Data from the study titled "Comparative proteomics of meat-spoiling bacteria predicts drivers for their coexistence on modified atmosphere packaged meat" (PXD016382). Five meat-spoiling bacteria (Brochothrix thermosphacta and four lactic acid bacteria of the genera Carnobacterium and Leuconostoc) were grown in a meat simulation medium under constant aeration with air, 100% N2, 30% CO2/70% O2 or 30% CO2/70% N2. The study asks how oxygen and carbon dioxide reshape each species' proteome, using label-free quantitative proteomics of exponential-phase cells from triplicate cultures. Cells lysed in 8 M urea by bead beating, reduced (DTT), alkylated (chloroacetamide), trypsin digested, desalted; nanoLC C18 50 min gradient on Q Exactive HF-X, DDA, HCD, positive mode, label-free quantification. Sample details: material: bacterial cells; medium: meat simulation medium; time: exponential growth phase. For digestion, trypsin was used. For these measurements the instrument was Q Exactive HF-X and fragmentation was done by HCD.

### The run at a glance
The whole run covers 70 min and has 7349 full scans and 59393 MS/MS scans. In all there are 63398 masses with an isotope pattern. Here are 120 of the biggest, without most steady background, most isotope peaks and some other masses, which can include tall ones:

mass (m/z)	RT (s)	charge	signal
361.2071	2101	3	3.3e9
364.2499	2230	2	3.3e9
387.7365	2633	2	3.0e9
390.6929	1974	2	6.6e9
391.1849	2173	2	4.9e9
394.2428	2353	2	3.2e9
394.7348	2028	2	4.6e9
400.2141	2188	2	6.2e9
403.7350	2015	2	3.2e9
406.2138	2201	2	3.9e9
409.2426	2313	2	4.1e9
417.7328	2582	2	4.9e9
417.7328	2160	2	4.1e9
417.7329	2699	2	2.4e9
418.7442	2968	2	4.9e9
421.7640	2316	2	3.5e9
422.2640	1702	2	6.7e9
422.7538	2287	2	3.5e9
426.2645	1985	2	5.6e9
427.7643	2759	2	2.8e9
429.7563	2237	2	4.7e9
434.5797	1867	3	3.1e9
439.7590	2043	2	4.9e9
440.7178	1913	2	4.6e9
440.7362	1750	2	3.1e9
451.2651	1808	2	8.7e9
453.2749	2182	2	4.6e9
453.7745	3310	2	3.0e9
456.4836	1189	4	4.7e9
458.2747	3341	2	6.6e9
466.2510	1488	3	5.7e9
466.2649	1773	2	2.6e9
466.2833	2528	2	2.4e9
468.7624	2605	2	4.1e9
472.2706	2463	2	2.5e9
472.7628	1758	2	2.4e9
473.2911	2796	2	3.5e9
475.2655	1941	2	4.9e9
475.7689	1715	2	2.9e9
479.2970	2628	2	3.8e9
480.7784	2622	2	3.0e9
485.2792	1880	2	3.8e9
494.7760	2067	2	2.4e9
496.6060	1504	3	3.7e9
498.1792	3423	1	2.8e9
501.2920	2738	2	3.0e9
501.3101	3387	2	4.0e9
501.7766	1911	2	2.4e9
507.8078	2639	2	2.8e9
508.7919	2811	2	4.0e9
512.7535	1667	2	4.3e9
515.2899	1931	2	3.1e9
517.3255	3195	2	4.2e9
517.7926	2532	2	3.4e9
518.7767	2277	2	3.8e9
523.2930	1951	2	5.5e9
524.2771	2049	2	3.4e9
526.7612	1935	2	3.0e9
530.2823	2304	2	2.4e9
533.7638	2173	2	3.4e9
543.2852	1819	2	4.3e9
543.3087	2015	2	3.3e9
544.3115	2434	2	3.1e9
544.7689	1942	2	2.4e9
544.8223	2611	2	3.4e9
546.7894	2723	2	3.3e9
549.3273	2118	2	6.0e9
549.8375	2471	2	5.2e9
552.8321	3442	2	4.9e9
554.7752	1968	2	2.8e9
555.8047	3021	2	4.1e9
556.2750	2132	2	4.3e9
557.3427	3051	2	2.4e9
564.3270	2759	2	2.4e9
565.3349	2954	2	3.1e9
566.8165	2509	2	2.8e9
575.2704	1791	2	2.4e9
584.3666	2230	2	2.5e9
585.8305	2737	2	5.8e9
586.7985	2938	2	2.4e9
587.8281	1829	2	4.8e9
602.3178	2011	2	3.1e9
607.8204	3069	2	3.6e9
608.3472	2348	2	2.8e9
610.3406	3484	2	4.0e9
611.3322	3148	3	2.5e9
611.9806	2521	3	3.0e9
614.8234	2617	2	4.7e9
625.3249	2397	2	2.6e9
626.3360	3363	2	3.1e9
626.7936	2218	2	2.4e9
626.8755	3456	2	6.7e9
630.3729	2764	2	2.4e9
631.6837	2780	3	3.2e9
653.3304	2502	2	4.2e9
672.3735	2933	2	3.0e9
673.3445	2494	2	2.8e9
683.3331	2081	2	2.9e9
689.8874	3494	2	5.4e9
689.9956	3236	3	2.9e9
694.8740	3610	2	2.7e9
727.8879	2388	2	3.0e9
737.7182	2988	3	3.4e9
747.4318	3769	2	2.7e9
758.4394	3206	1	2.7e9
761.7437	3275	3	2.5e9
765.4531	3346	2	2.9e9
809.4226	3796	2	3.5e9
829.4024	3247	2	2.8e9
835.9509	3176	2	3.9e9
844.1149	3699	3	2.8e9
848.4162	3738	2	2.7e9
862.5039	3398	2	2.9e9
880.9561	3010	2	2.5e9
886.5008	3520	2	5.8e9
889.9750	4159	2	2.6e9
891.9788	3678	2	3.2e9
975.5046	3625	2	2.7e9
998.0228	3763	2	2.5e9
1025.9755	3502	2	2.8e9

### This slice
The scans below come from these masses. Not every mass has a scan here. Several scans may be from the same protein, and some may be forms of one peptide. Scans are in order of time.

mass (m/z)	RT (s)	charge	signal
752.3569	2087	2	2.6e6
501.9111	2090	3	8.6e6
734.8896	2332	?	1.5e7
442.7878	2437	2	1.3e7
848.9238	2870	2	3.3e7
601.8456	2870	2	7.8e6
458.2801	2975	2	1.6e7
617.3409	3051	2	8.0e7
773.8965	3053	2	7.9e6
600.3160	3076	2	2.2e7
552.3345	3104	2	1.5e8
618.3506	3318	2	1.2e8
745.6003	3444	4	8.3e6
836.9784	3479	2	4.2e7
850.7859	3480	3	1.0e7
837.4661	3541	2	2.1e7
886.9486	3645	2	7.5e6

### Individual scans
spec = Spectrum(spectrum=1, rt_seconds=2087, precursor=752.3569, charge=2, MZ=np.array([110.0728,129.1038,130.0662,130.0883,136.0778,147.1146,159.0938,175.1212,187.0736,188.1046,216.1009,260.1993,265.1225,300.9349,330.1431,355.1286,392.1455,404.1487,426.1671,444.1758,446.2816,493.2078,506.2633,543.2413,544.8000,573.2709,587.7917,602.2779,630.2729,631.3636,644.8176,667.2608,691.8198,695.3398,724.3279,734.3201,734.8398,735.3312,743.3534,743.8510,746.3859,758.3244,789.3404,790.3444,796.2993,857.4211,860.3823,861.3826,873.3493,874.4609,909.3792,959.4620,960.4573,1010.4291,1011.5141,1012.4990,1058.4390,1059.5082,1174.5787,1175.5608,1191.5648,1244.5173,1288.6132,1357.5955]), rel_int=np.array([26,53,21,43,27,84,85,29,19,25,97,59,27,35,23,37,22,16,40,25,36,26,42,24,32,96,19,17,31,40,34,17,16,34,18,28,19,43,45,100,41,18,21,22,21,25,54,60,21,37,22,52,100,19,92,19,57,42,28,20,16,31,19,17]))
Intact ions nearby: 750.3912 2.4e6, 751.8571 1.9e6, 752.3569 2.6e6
Identified fragments:
147.1146,y1
260.1993,y2
446.2816,y3
631.3636,y5
746.3859,y6
874.4609,y7
1011.5141,y8
506.2633,y8^2
1174.5787,y9
587.7917,y9^2
1288.6132,y10
644.8176,y10^2
695.3398,y11^2
216.1009,b2
330.1431,b3
493.2078,b4
630.2729,b5
758.3244,b6
873.3493,b7
1058.4390,b9
1244.5173,b10
1357.5955,b11
129.1038,y1-H2O
130.0883,y1-NH3
857.4211,y7-NH3
188.1046,a2
602.2779,a5
743.3534,parent-H2O^2
743.8510,parent-NH3^2
110.0728,imm. H
136.0778,imm. Y
159.0938,imm. W
Candidates, best first:
* NTNYHQDGQWLK | 0.90
Probably mixed in: EGADAVVATDPDADR [z=2] - y1 175.1212, b2 187.0736, b5 444.1758, y5 573.2709, y7 789.3404, y8 860.3823

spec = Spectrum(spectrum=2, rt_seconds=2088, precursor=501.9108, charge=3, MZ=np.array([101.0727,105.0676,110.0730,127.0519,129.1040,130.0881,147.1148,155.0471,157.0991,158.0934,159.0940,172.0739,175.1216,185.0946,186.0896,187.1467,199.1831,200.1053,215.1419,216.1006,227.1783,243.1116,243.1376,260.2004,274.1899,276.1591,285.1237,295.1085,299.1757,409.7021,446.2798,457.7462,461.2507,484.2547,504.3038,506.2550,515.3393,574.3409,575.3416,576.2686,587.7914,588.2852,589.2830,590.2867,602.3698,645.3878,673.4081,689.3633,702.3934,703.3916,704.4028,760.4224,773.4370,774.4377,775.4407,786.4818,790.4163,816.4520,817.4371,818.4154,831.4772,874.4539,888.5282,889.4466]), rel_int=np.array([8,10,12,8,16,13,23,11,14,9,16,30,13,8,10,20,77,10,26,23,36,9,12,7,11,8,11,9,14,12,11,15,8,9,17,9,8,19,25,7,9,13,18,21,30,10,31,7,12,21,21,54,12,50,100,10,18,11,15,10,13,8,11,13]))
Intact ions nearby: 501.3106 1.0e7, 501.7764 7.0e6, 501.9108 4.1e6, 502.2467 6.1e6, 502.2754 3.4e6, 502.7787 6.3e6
Same neutral mass as scan 1, at another charge and at about the same time. The peaks in common include that scan's b2, y1, y2, y3, y7, y8^2 and y9^2.
Identified fragments:
147.1148,y1
260.2004,y2
446.2798,y3
574.3409,y4
874.4539,y7
506.2550,y8^2
587.7914,y9^2
216.1006,b2
129.1040,y1-H2O
130.0881,y1-NH3
101.0727,imm. Q
110.0730,imm. H
159.0940,imm. W
Candidates, best first:
* NTNYHQDGQWLK | 0.90
Probably mixed in: GNASASLNLR [z=2] - b2 172.0739, y1 175.1216, b3 243.1116, y4 515.3393, y5 602.3698, y6 673.4081, y8 831.4772

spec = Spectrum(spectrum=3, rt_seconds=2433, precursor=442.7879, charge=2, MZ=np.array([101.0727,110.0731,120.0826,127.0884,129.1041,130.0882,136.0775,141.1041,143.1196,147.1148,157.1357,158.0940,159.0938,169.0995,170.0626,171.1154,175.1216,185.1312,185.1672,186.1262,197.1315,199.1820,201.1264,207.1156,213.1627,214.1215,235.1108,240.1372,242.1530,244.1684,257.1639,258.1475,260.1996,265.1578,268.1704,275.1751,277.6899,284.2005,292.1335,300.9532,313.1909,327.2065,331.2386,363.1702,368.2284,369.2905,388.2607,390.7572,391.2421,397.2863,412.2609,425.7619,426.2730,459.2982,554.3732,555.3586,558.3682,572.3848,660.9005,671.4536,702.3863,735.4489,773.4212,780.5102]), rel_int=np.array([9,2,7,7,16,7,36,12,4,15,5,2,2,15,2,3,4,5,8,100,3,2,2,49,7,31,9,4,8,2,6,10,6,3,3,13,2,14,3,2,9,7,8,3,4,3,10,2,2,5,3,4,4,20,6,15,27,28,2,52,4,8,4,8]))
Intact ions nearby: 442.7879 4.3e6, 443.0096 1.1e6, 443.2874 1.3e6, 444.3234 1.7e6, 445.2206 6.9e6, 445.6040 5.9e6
Identified fragments:
147.1148,y1
275.1751,y2
388.2607,y3
459.2982,y4
558.3682,y5
671.4536,y6
214.1215,b2
327.2065,b3
426.2730,b4
129.1041,y1-H2O
130.0882,y1-NH3
257.1639,y2-H2O
258.1475,y2-NH3
186.1262,a2
143.1196,internal-VA-CO
157.1357,internal-AL-CO
171.1154,internal-VA
185.1312,internal-AL
185.1672,internal-VI-CO
213.1627,internal-VI
242.1530,internal-LQ
284.2005,internal-IVA
313.1909,internal-ALQ
397.2863,internal-IVAL
412.2609,internal-VALQ
101.0727,imm. Q
Candidates, best first:
* NVIVALQK | 0.95

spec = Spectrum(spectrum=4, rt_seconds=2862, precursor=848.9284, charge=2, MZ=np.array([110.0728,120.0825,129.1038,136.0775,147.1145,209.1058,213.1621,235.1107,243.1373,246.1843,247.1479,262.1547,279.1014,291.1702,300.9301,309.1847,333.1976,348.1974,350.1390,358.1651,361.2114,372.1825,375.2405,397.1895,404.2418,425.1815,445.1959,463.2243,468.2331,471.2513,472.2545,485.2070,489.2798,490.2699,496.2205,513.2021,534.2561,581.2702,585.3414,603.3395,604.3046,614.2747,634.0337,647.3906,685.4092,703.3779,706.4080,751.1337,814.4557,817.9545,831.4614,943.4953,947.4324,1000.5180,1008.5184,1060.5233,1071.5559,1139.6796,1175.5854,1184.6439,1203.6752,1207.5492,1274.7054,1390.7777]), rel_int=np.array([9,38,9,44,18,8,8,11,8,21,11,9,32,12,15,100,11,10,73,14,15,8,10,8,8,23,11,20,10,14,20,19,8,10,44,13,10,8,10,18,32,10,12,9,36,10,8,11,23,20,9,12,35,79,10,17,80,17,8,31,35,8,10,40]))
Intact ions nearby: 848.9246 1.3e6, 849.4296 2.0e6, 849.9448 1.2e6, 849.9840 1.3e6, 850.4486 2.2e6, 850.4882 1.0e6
Identified fragments:
262.1547,y2
375.2405,y3
685.4092,y6
814.4557,y7
943.4953,y8
472.2545,y8^2
1000.5180,y9
1071.5559,y10
1184.6439,y11
279.1014,b2
350.1390,b3
513.2021,b4
485.2070,a4
348.1974,internal-AYL
463.2243,internal-DAYL
136.0775,imm. Y
Candidates, best first:
* YDAYLAGEEPNVLSR | 0.90

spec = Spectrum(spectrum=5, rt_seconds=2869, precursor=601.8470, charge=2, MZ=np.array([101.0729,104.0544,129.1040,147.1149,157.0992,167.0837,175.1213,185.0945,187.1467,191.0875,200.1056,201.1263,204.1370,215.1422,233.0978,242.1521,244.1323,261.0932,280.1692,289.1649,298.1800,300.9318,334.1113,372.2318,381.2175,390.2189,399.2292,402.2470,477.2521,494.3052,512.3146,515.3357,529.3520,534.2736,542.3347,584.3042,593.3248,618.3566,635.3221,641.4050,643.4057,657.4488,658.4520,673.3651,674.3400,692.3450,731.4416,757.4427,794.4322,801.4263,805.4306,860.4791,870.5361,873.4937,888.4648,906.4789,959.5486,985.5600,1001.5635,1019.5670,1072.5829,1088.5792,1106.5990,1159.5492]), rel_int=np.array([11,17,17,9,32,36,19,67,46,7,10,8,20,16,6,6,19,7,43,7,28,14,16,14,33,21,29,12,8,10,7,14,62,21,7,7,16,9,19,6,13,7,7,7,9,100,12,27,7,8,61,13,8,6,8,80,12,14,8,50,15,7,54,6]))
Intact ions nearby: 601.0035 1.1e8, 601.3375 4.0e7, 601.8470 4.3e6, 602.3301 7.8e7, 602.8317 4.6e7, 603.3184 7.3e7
Identified fragments:
147.1149,y1
618.3566,y6
731.4416,y7
860.4791,y8
959.5486,y9
244.1323,b3
129.1040,y1-H2O
593.3248,parent-NH3^2
Candidates, best first:
* SGVVELSGVIDK | 0.90

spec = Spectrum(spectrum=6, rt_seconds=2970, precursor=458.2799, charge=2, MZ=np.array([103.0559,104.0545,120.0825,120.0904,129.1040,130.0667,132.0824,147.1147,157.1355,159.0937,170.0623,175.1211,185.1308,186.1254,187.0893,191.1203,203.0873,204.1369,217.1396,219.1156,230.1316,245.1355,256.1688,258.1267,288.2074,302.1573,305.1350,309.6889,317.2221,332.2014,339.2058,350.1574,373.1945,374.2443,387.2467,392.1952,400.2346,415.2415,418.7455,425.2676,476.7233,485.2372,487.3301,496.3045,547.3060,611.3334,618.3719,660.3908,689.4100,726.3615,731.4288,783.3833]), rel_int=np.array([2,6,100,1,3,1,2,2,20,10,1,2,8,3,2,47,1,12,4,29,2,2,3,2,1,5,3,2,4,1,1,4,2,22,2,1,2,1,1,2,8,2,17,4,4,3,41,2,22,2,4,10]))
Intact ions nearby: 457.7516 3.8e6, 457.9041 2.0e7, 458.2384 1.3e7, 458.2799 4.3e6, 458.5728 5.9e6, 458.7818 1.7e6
Identified fragments:
175.1211,y1
400.2346,y4
547.3060,y5
660.3908,y6
731.4288,y7
185.1308,b2
256.1688,b3
157.1355,a2
332.2014,internal-ALF
373.1945,internal-FGAP
120.0825,imm. F
Candidates, best first:
* AIALFGAPR | 0.60

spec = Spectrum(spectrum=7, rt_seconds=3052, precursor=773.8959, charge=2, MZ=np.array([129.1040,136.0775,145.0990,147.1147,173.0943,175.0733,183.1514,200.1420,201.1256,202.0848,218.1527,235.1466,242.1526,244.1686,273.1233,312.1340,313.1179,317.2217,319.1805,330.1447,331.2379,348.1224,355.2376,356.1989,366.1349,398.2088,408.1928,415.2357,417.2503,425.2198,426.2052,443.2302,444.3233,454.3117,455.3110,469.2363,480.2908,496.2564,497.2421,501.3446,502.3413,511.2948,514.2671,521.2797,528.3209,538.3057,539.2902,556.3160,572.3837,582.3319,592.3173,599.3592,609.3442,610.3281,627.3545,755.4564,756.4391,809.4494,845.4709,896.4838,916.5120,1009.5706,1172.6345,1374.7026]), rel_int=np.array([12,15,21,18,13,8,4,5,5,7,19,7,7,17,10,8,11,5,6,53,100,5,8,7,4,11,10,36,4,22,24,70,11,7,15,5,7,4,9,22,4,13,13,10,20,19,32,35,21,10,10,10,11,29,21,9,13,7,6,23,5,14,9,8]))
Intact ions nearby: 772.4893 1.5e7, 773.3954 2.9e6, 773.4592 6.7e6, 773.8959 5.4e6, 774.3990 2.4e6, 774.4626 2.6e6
Identified fragments:
147.1147,y1
317.2217,y3
480.2908,y4
809.4494,y7
896.4838,y8
1009.5706,y9
1172.6345,y10
1374.7026,y12
173.0943,b2
129.1040,y1-H2O
145.0990,a2
136.0775,imm. Y
Candidates, best first:
* TAN[+0.9840]SYLSSEIYGLK | 0.90

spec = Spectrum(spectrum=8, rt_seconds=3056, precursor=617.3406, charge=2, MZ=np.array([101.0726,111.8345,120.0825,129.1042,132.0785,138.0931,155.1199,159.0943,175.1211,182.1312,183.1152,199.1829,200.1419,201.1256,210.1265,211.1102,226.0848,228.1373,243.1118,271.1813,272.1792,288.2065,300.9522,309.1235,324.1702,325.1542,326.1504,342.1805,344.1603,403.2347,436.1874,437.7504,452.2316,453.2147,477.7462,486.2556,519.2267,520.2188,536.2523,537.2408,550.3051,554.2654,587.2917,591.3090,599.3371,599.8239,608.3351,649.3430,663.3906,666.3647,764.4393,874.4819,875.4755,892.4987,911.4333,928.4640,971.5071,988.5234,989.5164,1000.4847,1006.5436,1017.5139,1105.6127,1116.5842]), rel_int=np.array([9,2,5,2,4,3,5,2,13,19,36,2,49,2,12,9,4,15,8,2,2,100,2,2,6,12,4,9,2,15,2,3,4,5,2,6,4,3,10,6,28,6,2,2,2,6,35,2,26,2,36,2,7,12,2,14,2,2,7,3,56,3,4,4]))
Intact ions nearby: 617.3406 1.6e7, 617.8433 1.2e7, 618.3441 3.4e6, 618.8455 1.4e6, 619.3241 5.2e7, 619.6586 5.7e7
Identified fragments:
175.1211,y1
288.2065,y2
403.2347,y3
550.3051,y4
663.3906,y5
764.4393,y6
892.4987,y7
1006.5436,y8
1105.6127,y9
228.1373,b2
342.1805,b3
271.1813,y2-NH3
874.4819,y7-H2O
875.4755,y7-NH3
437.7504,y7-H2O^2
989.5164,y8-NH3
210.1265,b2-H2O
211.1102,b2-NH3
324.1702,b3-H2O
325.1542,b3-NH3
452.2316,b4-H2O
453.2147,b4-NH3
554.2654,b5-NH3
666.3647,b6-H2O
928.4640,b8-H2O
101.0726,a1
200.1419,a2
608.3351,parent-H2O^2
243.1118,internal-NQ
326.1504,internal-NQT-H2O
344.1603,internal-NQT
120.0825,imm. F
Candidates, best first:
* QVNQTLFDLR | 0.99

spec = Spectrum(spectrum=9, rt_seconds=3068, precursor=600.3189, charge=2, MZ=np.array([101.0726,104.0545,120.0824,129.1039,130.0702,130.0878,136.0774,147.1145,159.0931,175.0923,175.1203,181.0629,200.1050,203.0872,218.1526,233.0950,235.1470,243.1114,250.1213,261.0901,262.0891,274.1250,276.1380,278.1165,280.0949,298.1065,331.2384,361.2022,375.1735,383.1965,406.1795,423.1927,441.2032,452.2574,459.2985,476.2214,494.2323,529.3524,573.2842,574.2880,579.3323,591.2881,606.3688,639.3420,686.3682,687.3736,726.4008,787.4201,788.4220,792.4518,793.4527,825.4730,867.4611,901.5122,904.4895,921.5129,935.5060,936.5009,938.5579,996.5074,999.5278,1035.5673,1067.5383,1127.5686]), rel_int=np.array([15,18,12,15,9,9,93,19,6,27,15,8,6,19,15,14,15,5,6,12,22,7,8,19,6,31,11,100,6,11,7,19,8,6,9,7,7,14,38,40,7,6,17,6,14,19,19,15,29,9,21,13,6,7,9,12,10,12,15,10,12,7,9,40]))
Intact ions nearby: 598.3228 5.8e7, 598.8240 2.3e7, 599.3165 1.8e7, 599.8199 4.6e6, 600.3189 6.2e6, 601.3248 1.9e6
Identified fragments:
147.1145,y1
218.1526,y2
331.2384,y3
459.2985,y4
606.3688,y5
792.4518,y6
278.1165,b2
406.1795,b3
129.1039,y1-H2O
130.0878,y1-NH3
261.0901,b2-NH3
250.1213,a2
101.0726,imm. Q
120.0824,imm. F
136.0774,imm. Y
159.0931,imm. W
793.4527,y6 M+1
Candidates, best first:
* YNQWFQLAK isolated at M+2 | 0.99

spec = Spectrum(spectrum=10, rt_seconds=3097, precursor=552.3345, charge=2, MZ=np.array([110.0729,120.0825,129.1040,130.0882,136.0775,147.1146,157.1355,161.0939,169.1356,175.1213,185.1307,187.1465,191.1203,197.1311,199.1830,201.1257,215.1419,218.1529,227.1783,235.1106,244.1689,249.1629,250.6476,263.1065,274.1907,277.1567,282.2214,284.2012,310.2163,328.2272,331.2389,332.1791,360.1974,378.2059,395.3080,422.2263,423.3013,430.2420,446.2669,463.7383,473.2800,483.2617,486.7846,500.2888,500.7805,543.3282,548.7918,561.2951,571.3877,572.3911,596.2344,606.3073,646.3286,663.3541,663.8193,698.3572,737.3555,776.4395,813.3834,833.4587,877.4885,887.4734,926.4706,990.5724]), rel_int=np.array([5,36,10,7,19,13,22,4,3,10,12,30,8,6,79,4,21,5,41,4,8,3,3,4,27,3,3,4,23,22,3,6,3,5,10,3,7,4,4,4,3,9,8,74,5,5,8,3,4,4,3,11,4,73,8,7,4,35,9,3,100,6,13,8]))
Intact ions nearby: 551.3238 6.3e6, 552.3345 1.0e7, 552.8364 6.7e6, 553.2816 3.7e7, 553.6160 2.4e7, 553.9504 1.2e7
Identified fragments:
175.1213,y1
274.1907,y2
500.2888,y4
250.6476,y4^2
663.3541,y5
332.1791,y5^2
776.4395,y6
877.4885,y7
990.5724,y8
227.1783,b2
328.2272,b3
483.2617,y4-NH3
646.3286,y5-NH3
430.2420,y7-H2O^2
486.7846,y8-H2O^2
310.2163,b3-H2O
423.3013,b4-H2O
199.1830,a2
543.3282,parent-H2O^2
187.1465,internal-LT-CO
197.1311,internal-LT-H2O
215.1419,internal-LT
249.1629,internal-LY-CO
277.1567,internal-LY
360.1974,internal-TLY-H2O
378.2059,internal-TLY
136.0775,imm. Y
Candidates, best first:
* LLTLYPEVR | 0.99

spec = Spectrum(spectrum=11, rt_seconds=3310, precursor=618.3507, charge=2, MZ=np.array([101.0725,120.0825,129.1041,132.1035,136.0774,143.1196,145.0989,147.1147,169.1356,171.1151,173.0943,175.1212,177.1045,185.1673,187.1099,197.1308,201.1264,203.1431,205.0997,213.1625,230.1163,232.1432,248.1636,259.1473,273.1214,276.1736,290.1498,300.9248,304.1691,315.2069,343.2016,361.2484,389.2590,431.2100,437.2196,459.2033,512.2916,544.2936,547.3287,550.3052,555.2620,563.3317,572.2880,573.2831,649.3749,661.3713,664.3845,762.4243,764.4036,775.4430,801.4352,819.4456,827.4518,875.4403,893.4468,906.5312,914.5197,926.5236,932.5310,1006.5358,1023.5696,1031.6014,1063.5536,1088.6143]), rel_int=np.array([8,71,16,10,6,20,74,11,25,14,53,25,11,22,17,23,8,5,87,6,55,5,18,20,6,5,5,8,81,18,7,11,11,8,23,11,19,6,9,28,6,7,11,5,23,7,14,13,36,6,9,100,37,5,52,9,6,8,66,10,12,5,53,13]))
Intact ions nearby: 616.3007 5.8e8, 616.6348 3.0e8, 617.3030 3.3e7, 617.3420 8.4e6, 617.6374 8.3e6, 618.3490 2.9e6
Identified fragments:
147.1147,y1
248.1636,y2
361.2484,y3
547.3287,y4
661.3713,y5
762.4243,y6
819.4456,y7
932.5310,y8
1031.6014,y9
1088.6143,y10
205.0997,b2
304.1691,b3
129.1041,y1-H2O
801.4352,y7-H2O
914.5197,y8-H2O
177.1045,a2
276.1736,a3
273.1214,internal-GTN
459.2033,internal-GTNW
120.0825,imm. F
Candidates, best first:
* FGVIGTNWITK | 0.99
Probably mixed in: TAGLEDVIFDR [z=2] - b2 173.0943, y1 175.1212, b3 230.1163, y2 290.1498, b4 343.2016, y3 437.2196, y4 550.3052, y5 649.3749, y6 764.4036, y7 893.4468, y8 1006.5358, y9 1063.5536

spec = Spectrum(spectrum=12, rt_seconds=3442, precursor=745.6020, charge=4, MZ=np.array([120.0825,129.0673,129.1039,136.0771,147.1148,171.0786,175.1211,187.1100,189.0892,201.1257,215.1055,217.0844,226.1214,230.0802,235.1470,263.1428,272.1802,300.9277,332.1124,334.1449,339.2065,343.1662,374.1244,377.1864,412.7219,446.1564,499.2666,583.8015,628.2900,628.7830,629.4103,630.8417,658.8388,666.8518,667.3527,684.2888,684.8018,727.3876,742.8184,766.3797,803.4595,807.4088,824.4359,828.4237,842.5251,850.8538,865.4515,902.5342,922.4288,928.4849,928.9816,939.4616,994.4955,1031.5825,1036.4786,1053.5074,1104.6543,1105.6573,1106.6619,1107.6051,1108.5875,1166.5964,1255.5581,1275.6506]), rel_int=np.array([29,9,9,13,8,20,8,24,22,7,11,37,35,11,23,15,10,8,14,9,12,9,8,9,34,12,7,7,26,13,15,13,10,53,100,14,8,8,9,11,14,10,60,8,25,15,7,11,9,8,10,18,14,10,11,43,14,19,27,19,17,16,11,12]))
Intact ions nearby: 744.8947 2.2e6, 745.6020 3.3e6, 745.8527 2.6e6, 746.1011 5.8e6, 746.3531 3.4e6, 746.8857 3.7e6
Identified fragments:
147.1148,y1
499.2666,y4
727.3876,y6
824.4359,y7
412.7219,y7^2
939.4616,y8
1053.5074,y9
1166.5964,y10
583.8015,y10^2
217.0844,b2
332.1124,b3
446.1564,b4
684.2888,b12^2
850.8538,b15^2
129.1039,y1-H2O
807.4088,y7-NH3
922.4288,y8-NH3
1036.4786,y9-NH3
189.0892,a2
334.1449,internal-DFA
343.1662,internal-IND
120.0825,imm. F
Candidates, best first:
* TDDNPMIHEAQDFADIINDPVENHTK | 0.90

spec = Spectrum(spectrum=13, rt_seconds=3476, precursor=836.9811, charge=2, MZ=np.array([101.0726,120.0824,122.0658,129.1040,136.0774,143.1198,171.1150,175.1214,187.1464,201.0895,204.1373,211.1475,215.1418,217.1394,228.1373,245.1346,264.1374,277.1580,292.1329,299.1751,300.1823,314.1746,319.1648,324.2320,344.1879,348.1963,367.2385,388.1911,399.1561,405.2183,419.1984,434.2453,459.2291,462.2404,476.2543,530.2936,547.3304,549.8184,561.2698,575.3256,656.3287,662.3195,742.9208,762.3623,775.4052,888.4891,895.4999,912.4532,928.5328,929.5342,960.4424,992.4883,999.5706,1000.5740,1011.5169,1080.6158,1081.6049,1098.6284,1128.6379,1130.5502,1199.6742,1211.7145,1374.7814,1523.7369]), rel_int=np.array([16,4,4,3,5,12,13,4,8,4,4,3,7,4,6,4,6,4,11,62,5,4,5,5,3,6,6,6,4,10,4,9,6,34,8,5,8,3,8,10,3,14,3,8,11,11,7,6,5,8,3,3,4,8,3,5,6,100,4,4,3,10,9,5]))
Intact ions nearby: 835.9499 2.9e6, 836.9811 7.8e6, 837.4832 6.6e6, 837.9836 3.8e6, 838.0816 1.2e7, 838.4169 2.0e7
Identified fragments:
204.1373,y2
319.1648,y3
561.2698,y6
662.3195,y7
775.4052,y8
888.4891,y9
1098.6284,y11
549.8184,y11^2
1211.7145,y12
1374.7814,y13
171.1150,b2
299.1751,b3
462.2404,b4
575.3256,b5
129.1040,y1-H2O
1080.6158,y11-H2O
1081.6049,y11-NH3
742.9208,y14-H2O^2
143.1198,a2
434.2453,a4
547.3304,a5
187.1464,internal-LT-CO
211.1475,internal-LP
215.1418,internal-LT
228.1373,internal-VQ
264.1374,internal-QY-CO
277.1580,internal-YL
292.1329,internal-QY
324.2320,internal-LPI
405.2183,internal-QYL
101.0726,imm. Q
136.0774,imm. Y
Candidates, best first:
* AVQYLPILLTNGADGK | 0.99

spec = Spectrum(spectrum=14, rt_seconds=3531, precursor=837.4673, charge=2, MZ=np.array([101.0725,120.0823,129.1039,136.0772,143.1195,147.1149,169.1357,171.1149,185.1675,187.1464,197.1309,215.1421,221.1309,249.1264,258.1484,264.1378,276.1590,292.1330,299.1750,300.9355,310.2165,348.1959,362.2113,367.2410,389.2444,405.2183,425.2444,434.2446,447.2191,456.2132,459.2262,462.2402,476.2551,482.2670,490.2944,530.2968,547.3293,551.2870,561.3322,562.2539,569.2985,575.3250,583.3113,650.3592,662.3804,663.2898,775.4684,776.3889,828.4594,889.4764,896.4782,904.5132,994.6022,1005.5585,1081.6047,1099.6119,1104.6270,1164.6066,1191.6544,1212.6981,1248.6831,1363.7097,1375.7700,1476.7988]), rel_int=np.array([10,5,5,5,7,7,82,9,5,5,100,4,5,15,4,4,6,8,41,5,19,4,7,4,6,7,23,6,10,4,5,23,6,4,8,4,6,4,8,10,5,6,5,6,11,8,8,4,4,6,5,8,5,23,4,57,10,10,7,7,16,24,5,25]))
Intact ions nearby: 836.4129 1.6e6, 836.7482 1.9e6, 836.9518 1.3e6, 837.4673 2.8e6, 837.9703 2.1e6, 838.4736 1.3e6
Against scan 13, the neutral mass is about 0.97 Da heavier. The peaks in common include that scan's b2, b3, b4 and b5. Moved by the same mass: scan 13's y6 to 562.2539, y8 to 776.3889, y9 to 889.4764, y11 to 1099.6119, y12 to 1212.6981.
Identified fragments:
147.1149,y1
562.2539,y6
776.3889,y8
889.4764,y9
1099.6119,y11
1212.6981,y12
1375.7700,y13
171.1149,b2
299.1750,b3
462.2402,b4
575.3250,b5
129.1039,y1-H2O
1081.6047,y11-H2O
994.6022,b9-NH3
143.1195,a2
434.2446,a4
547.3293,a5
828.4594,parent-H2O^2
405.2183,internal-QYL
101.0725,imm. Q
136.0772,imm. Y
Candidates, best first:
* AVQYLPILLTN[+0.9840]GADGK | 0.98

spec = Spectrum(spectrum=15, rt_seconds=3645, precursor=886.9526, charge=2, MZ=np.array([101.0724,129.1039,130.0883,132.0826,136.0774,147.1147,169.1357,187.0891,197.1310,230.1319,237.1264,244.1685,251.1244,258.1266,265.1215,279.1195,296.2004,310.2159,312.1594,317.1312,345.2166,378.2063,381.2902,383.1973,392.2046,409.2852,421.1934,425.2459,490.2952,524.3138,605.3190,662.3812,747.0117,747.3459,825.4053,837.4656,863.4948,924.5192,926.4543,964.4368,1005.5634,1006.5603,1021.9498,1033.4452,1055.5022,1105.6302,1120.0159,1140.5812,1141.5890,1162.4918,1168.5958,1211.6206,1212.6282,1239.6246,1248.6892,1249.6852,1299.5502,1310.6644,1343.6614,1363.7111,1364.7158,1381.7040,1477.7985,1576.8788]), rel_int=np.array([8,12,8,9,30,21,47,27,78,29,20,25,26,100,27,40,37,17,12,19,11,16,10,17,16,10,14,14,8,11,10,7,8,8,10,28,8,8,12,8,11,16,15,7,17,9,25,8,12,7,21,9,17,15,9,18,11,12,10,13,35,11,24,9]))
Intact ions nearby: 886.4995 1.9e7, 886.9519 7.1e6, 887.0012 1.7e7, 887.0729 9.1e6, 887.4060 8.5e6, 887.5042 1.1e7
Identified fragments:
147.1147,y1
825.4053,y7
926.4543,y8
1055.5022,y9
1168.5958,y10
1239.6246,y11
1310.6644,y12
1381.7040,y13
279.1195,b2
392.2046,b3
605.3190,b6
129.1039,y1-H2O
130.0883,y1-NH3
251.1244,a2
136.0774,imm. Y
Candidates, best first:
* MFIAAALETGEYELSK | 0.50
* MFIAAAIETGEYELSK | 0.50
Probably mixed in: VPVIDGSVTELTATLEK [z=2] - b2 197.1310, b3 296.2004, b4 409.2852, y4 490.2952, b5 524.3138, y6 662.3812, y9 1005.5634, y12 1248.6892, y13 1363.7111

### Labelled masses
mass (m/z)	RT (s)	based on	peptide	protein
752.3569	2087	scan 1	NTNYHQDGQWLK	Alpha/beta hydrolase (A0A9Q3SXA3)
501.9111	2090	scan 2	NTNYHQDGQWLK	Alpha/beta hydrolase (A0A9Q3SXA3)
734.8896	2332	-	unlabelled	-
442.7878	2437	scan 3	NVIVALQK	Alpha/beta hydrolase (A0A9Q3SXA3)
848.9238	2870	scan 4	YDAYLAGEEPNVLSR	Gfo/Idh/MocA family oxidoreductase (A0A9Q3SX18)
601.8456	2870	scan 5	SGVVELSGVIDK	Alpha/beta hydrolase (A0A9Q3SXA3)
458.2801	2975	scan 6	AIALFGAPR (uncertain)	Gfo/Idh/MocA family oxidoreductase (A0A9Q3SX18), if the peptide is right
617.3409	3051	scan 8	QVNQTLFDLR	Gfo/Idh/MocA family oxidoreductase (A0A9Q3SX18)
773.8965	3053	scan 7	TAN[+0.9840]SYLSSEIYGLK	Gfo/Idh/MocA family oxidoreductase (A0A9Q3SX18)
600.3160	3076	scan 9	YNQWFQLAK isolated at M+2	Gfo/Idh/MocA family oxidoreductase (A0A9Q3SX18)
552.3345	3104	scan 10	LLTLYPEVR	Gfo/Idh/MocA family oxidoreductase (A0A9Q3SX18)
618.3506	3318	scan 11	FGVIGTNWITK	Gfo/Idh/MocA family oxidoreductase (A0A9Q3SX18)
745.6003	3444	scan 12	TDDNPMIHEAQDFADIINDPVENHTK	Gfo/Idh/MocA family oxidoreductase (A0A9Q3SX18)
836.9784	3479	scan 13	AVQYLPILLTNGADGK	Gfo/Idh/MocA family oxidoreductase (A0A9Q3SX18)
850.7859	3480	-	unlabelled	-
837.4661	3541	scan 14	AVQYLPILLTN[+0.9840]GADGK	Gfo/Idh/MocA family oxidoreductase (A0A9Q3SX18)
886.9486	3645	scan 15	MFIAAALETGEYELSK (I or L uncertain)	Gfo/Idh/MocA family oxidoreductase (A0A9Q3SX18)

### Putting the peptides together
- Scans 1, 2, 3 and 5: 3 peptides of Alpha/beta hydrolase (KIJ12_05245, A0A9Q3SXA3). These scans cover residues 82-93 and 109-128 of its 285 residues.
- Scans 4, 7, 8, 9, 10, 11, 12, 13, 14 and 15: 9 peptides of Gfo/Idh/MocA family oxidoreductase (KIJ12_00645, A0A9Q3SX18). These scans cover residues 4-30, 109-117, 157-171, 198-213, 232-245 and 275-319 of its 333 residues. Scan 6 may belong here too.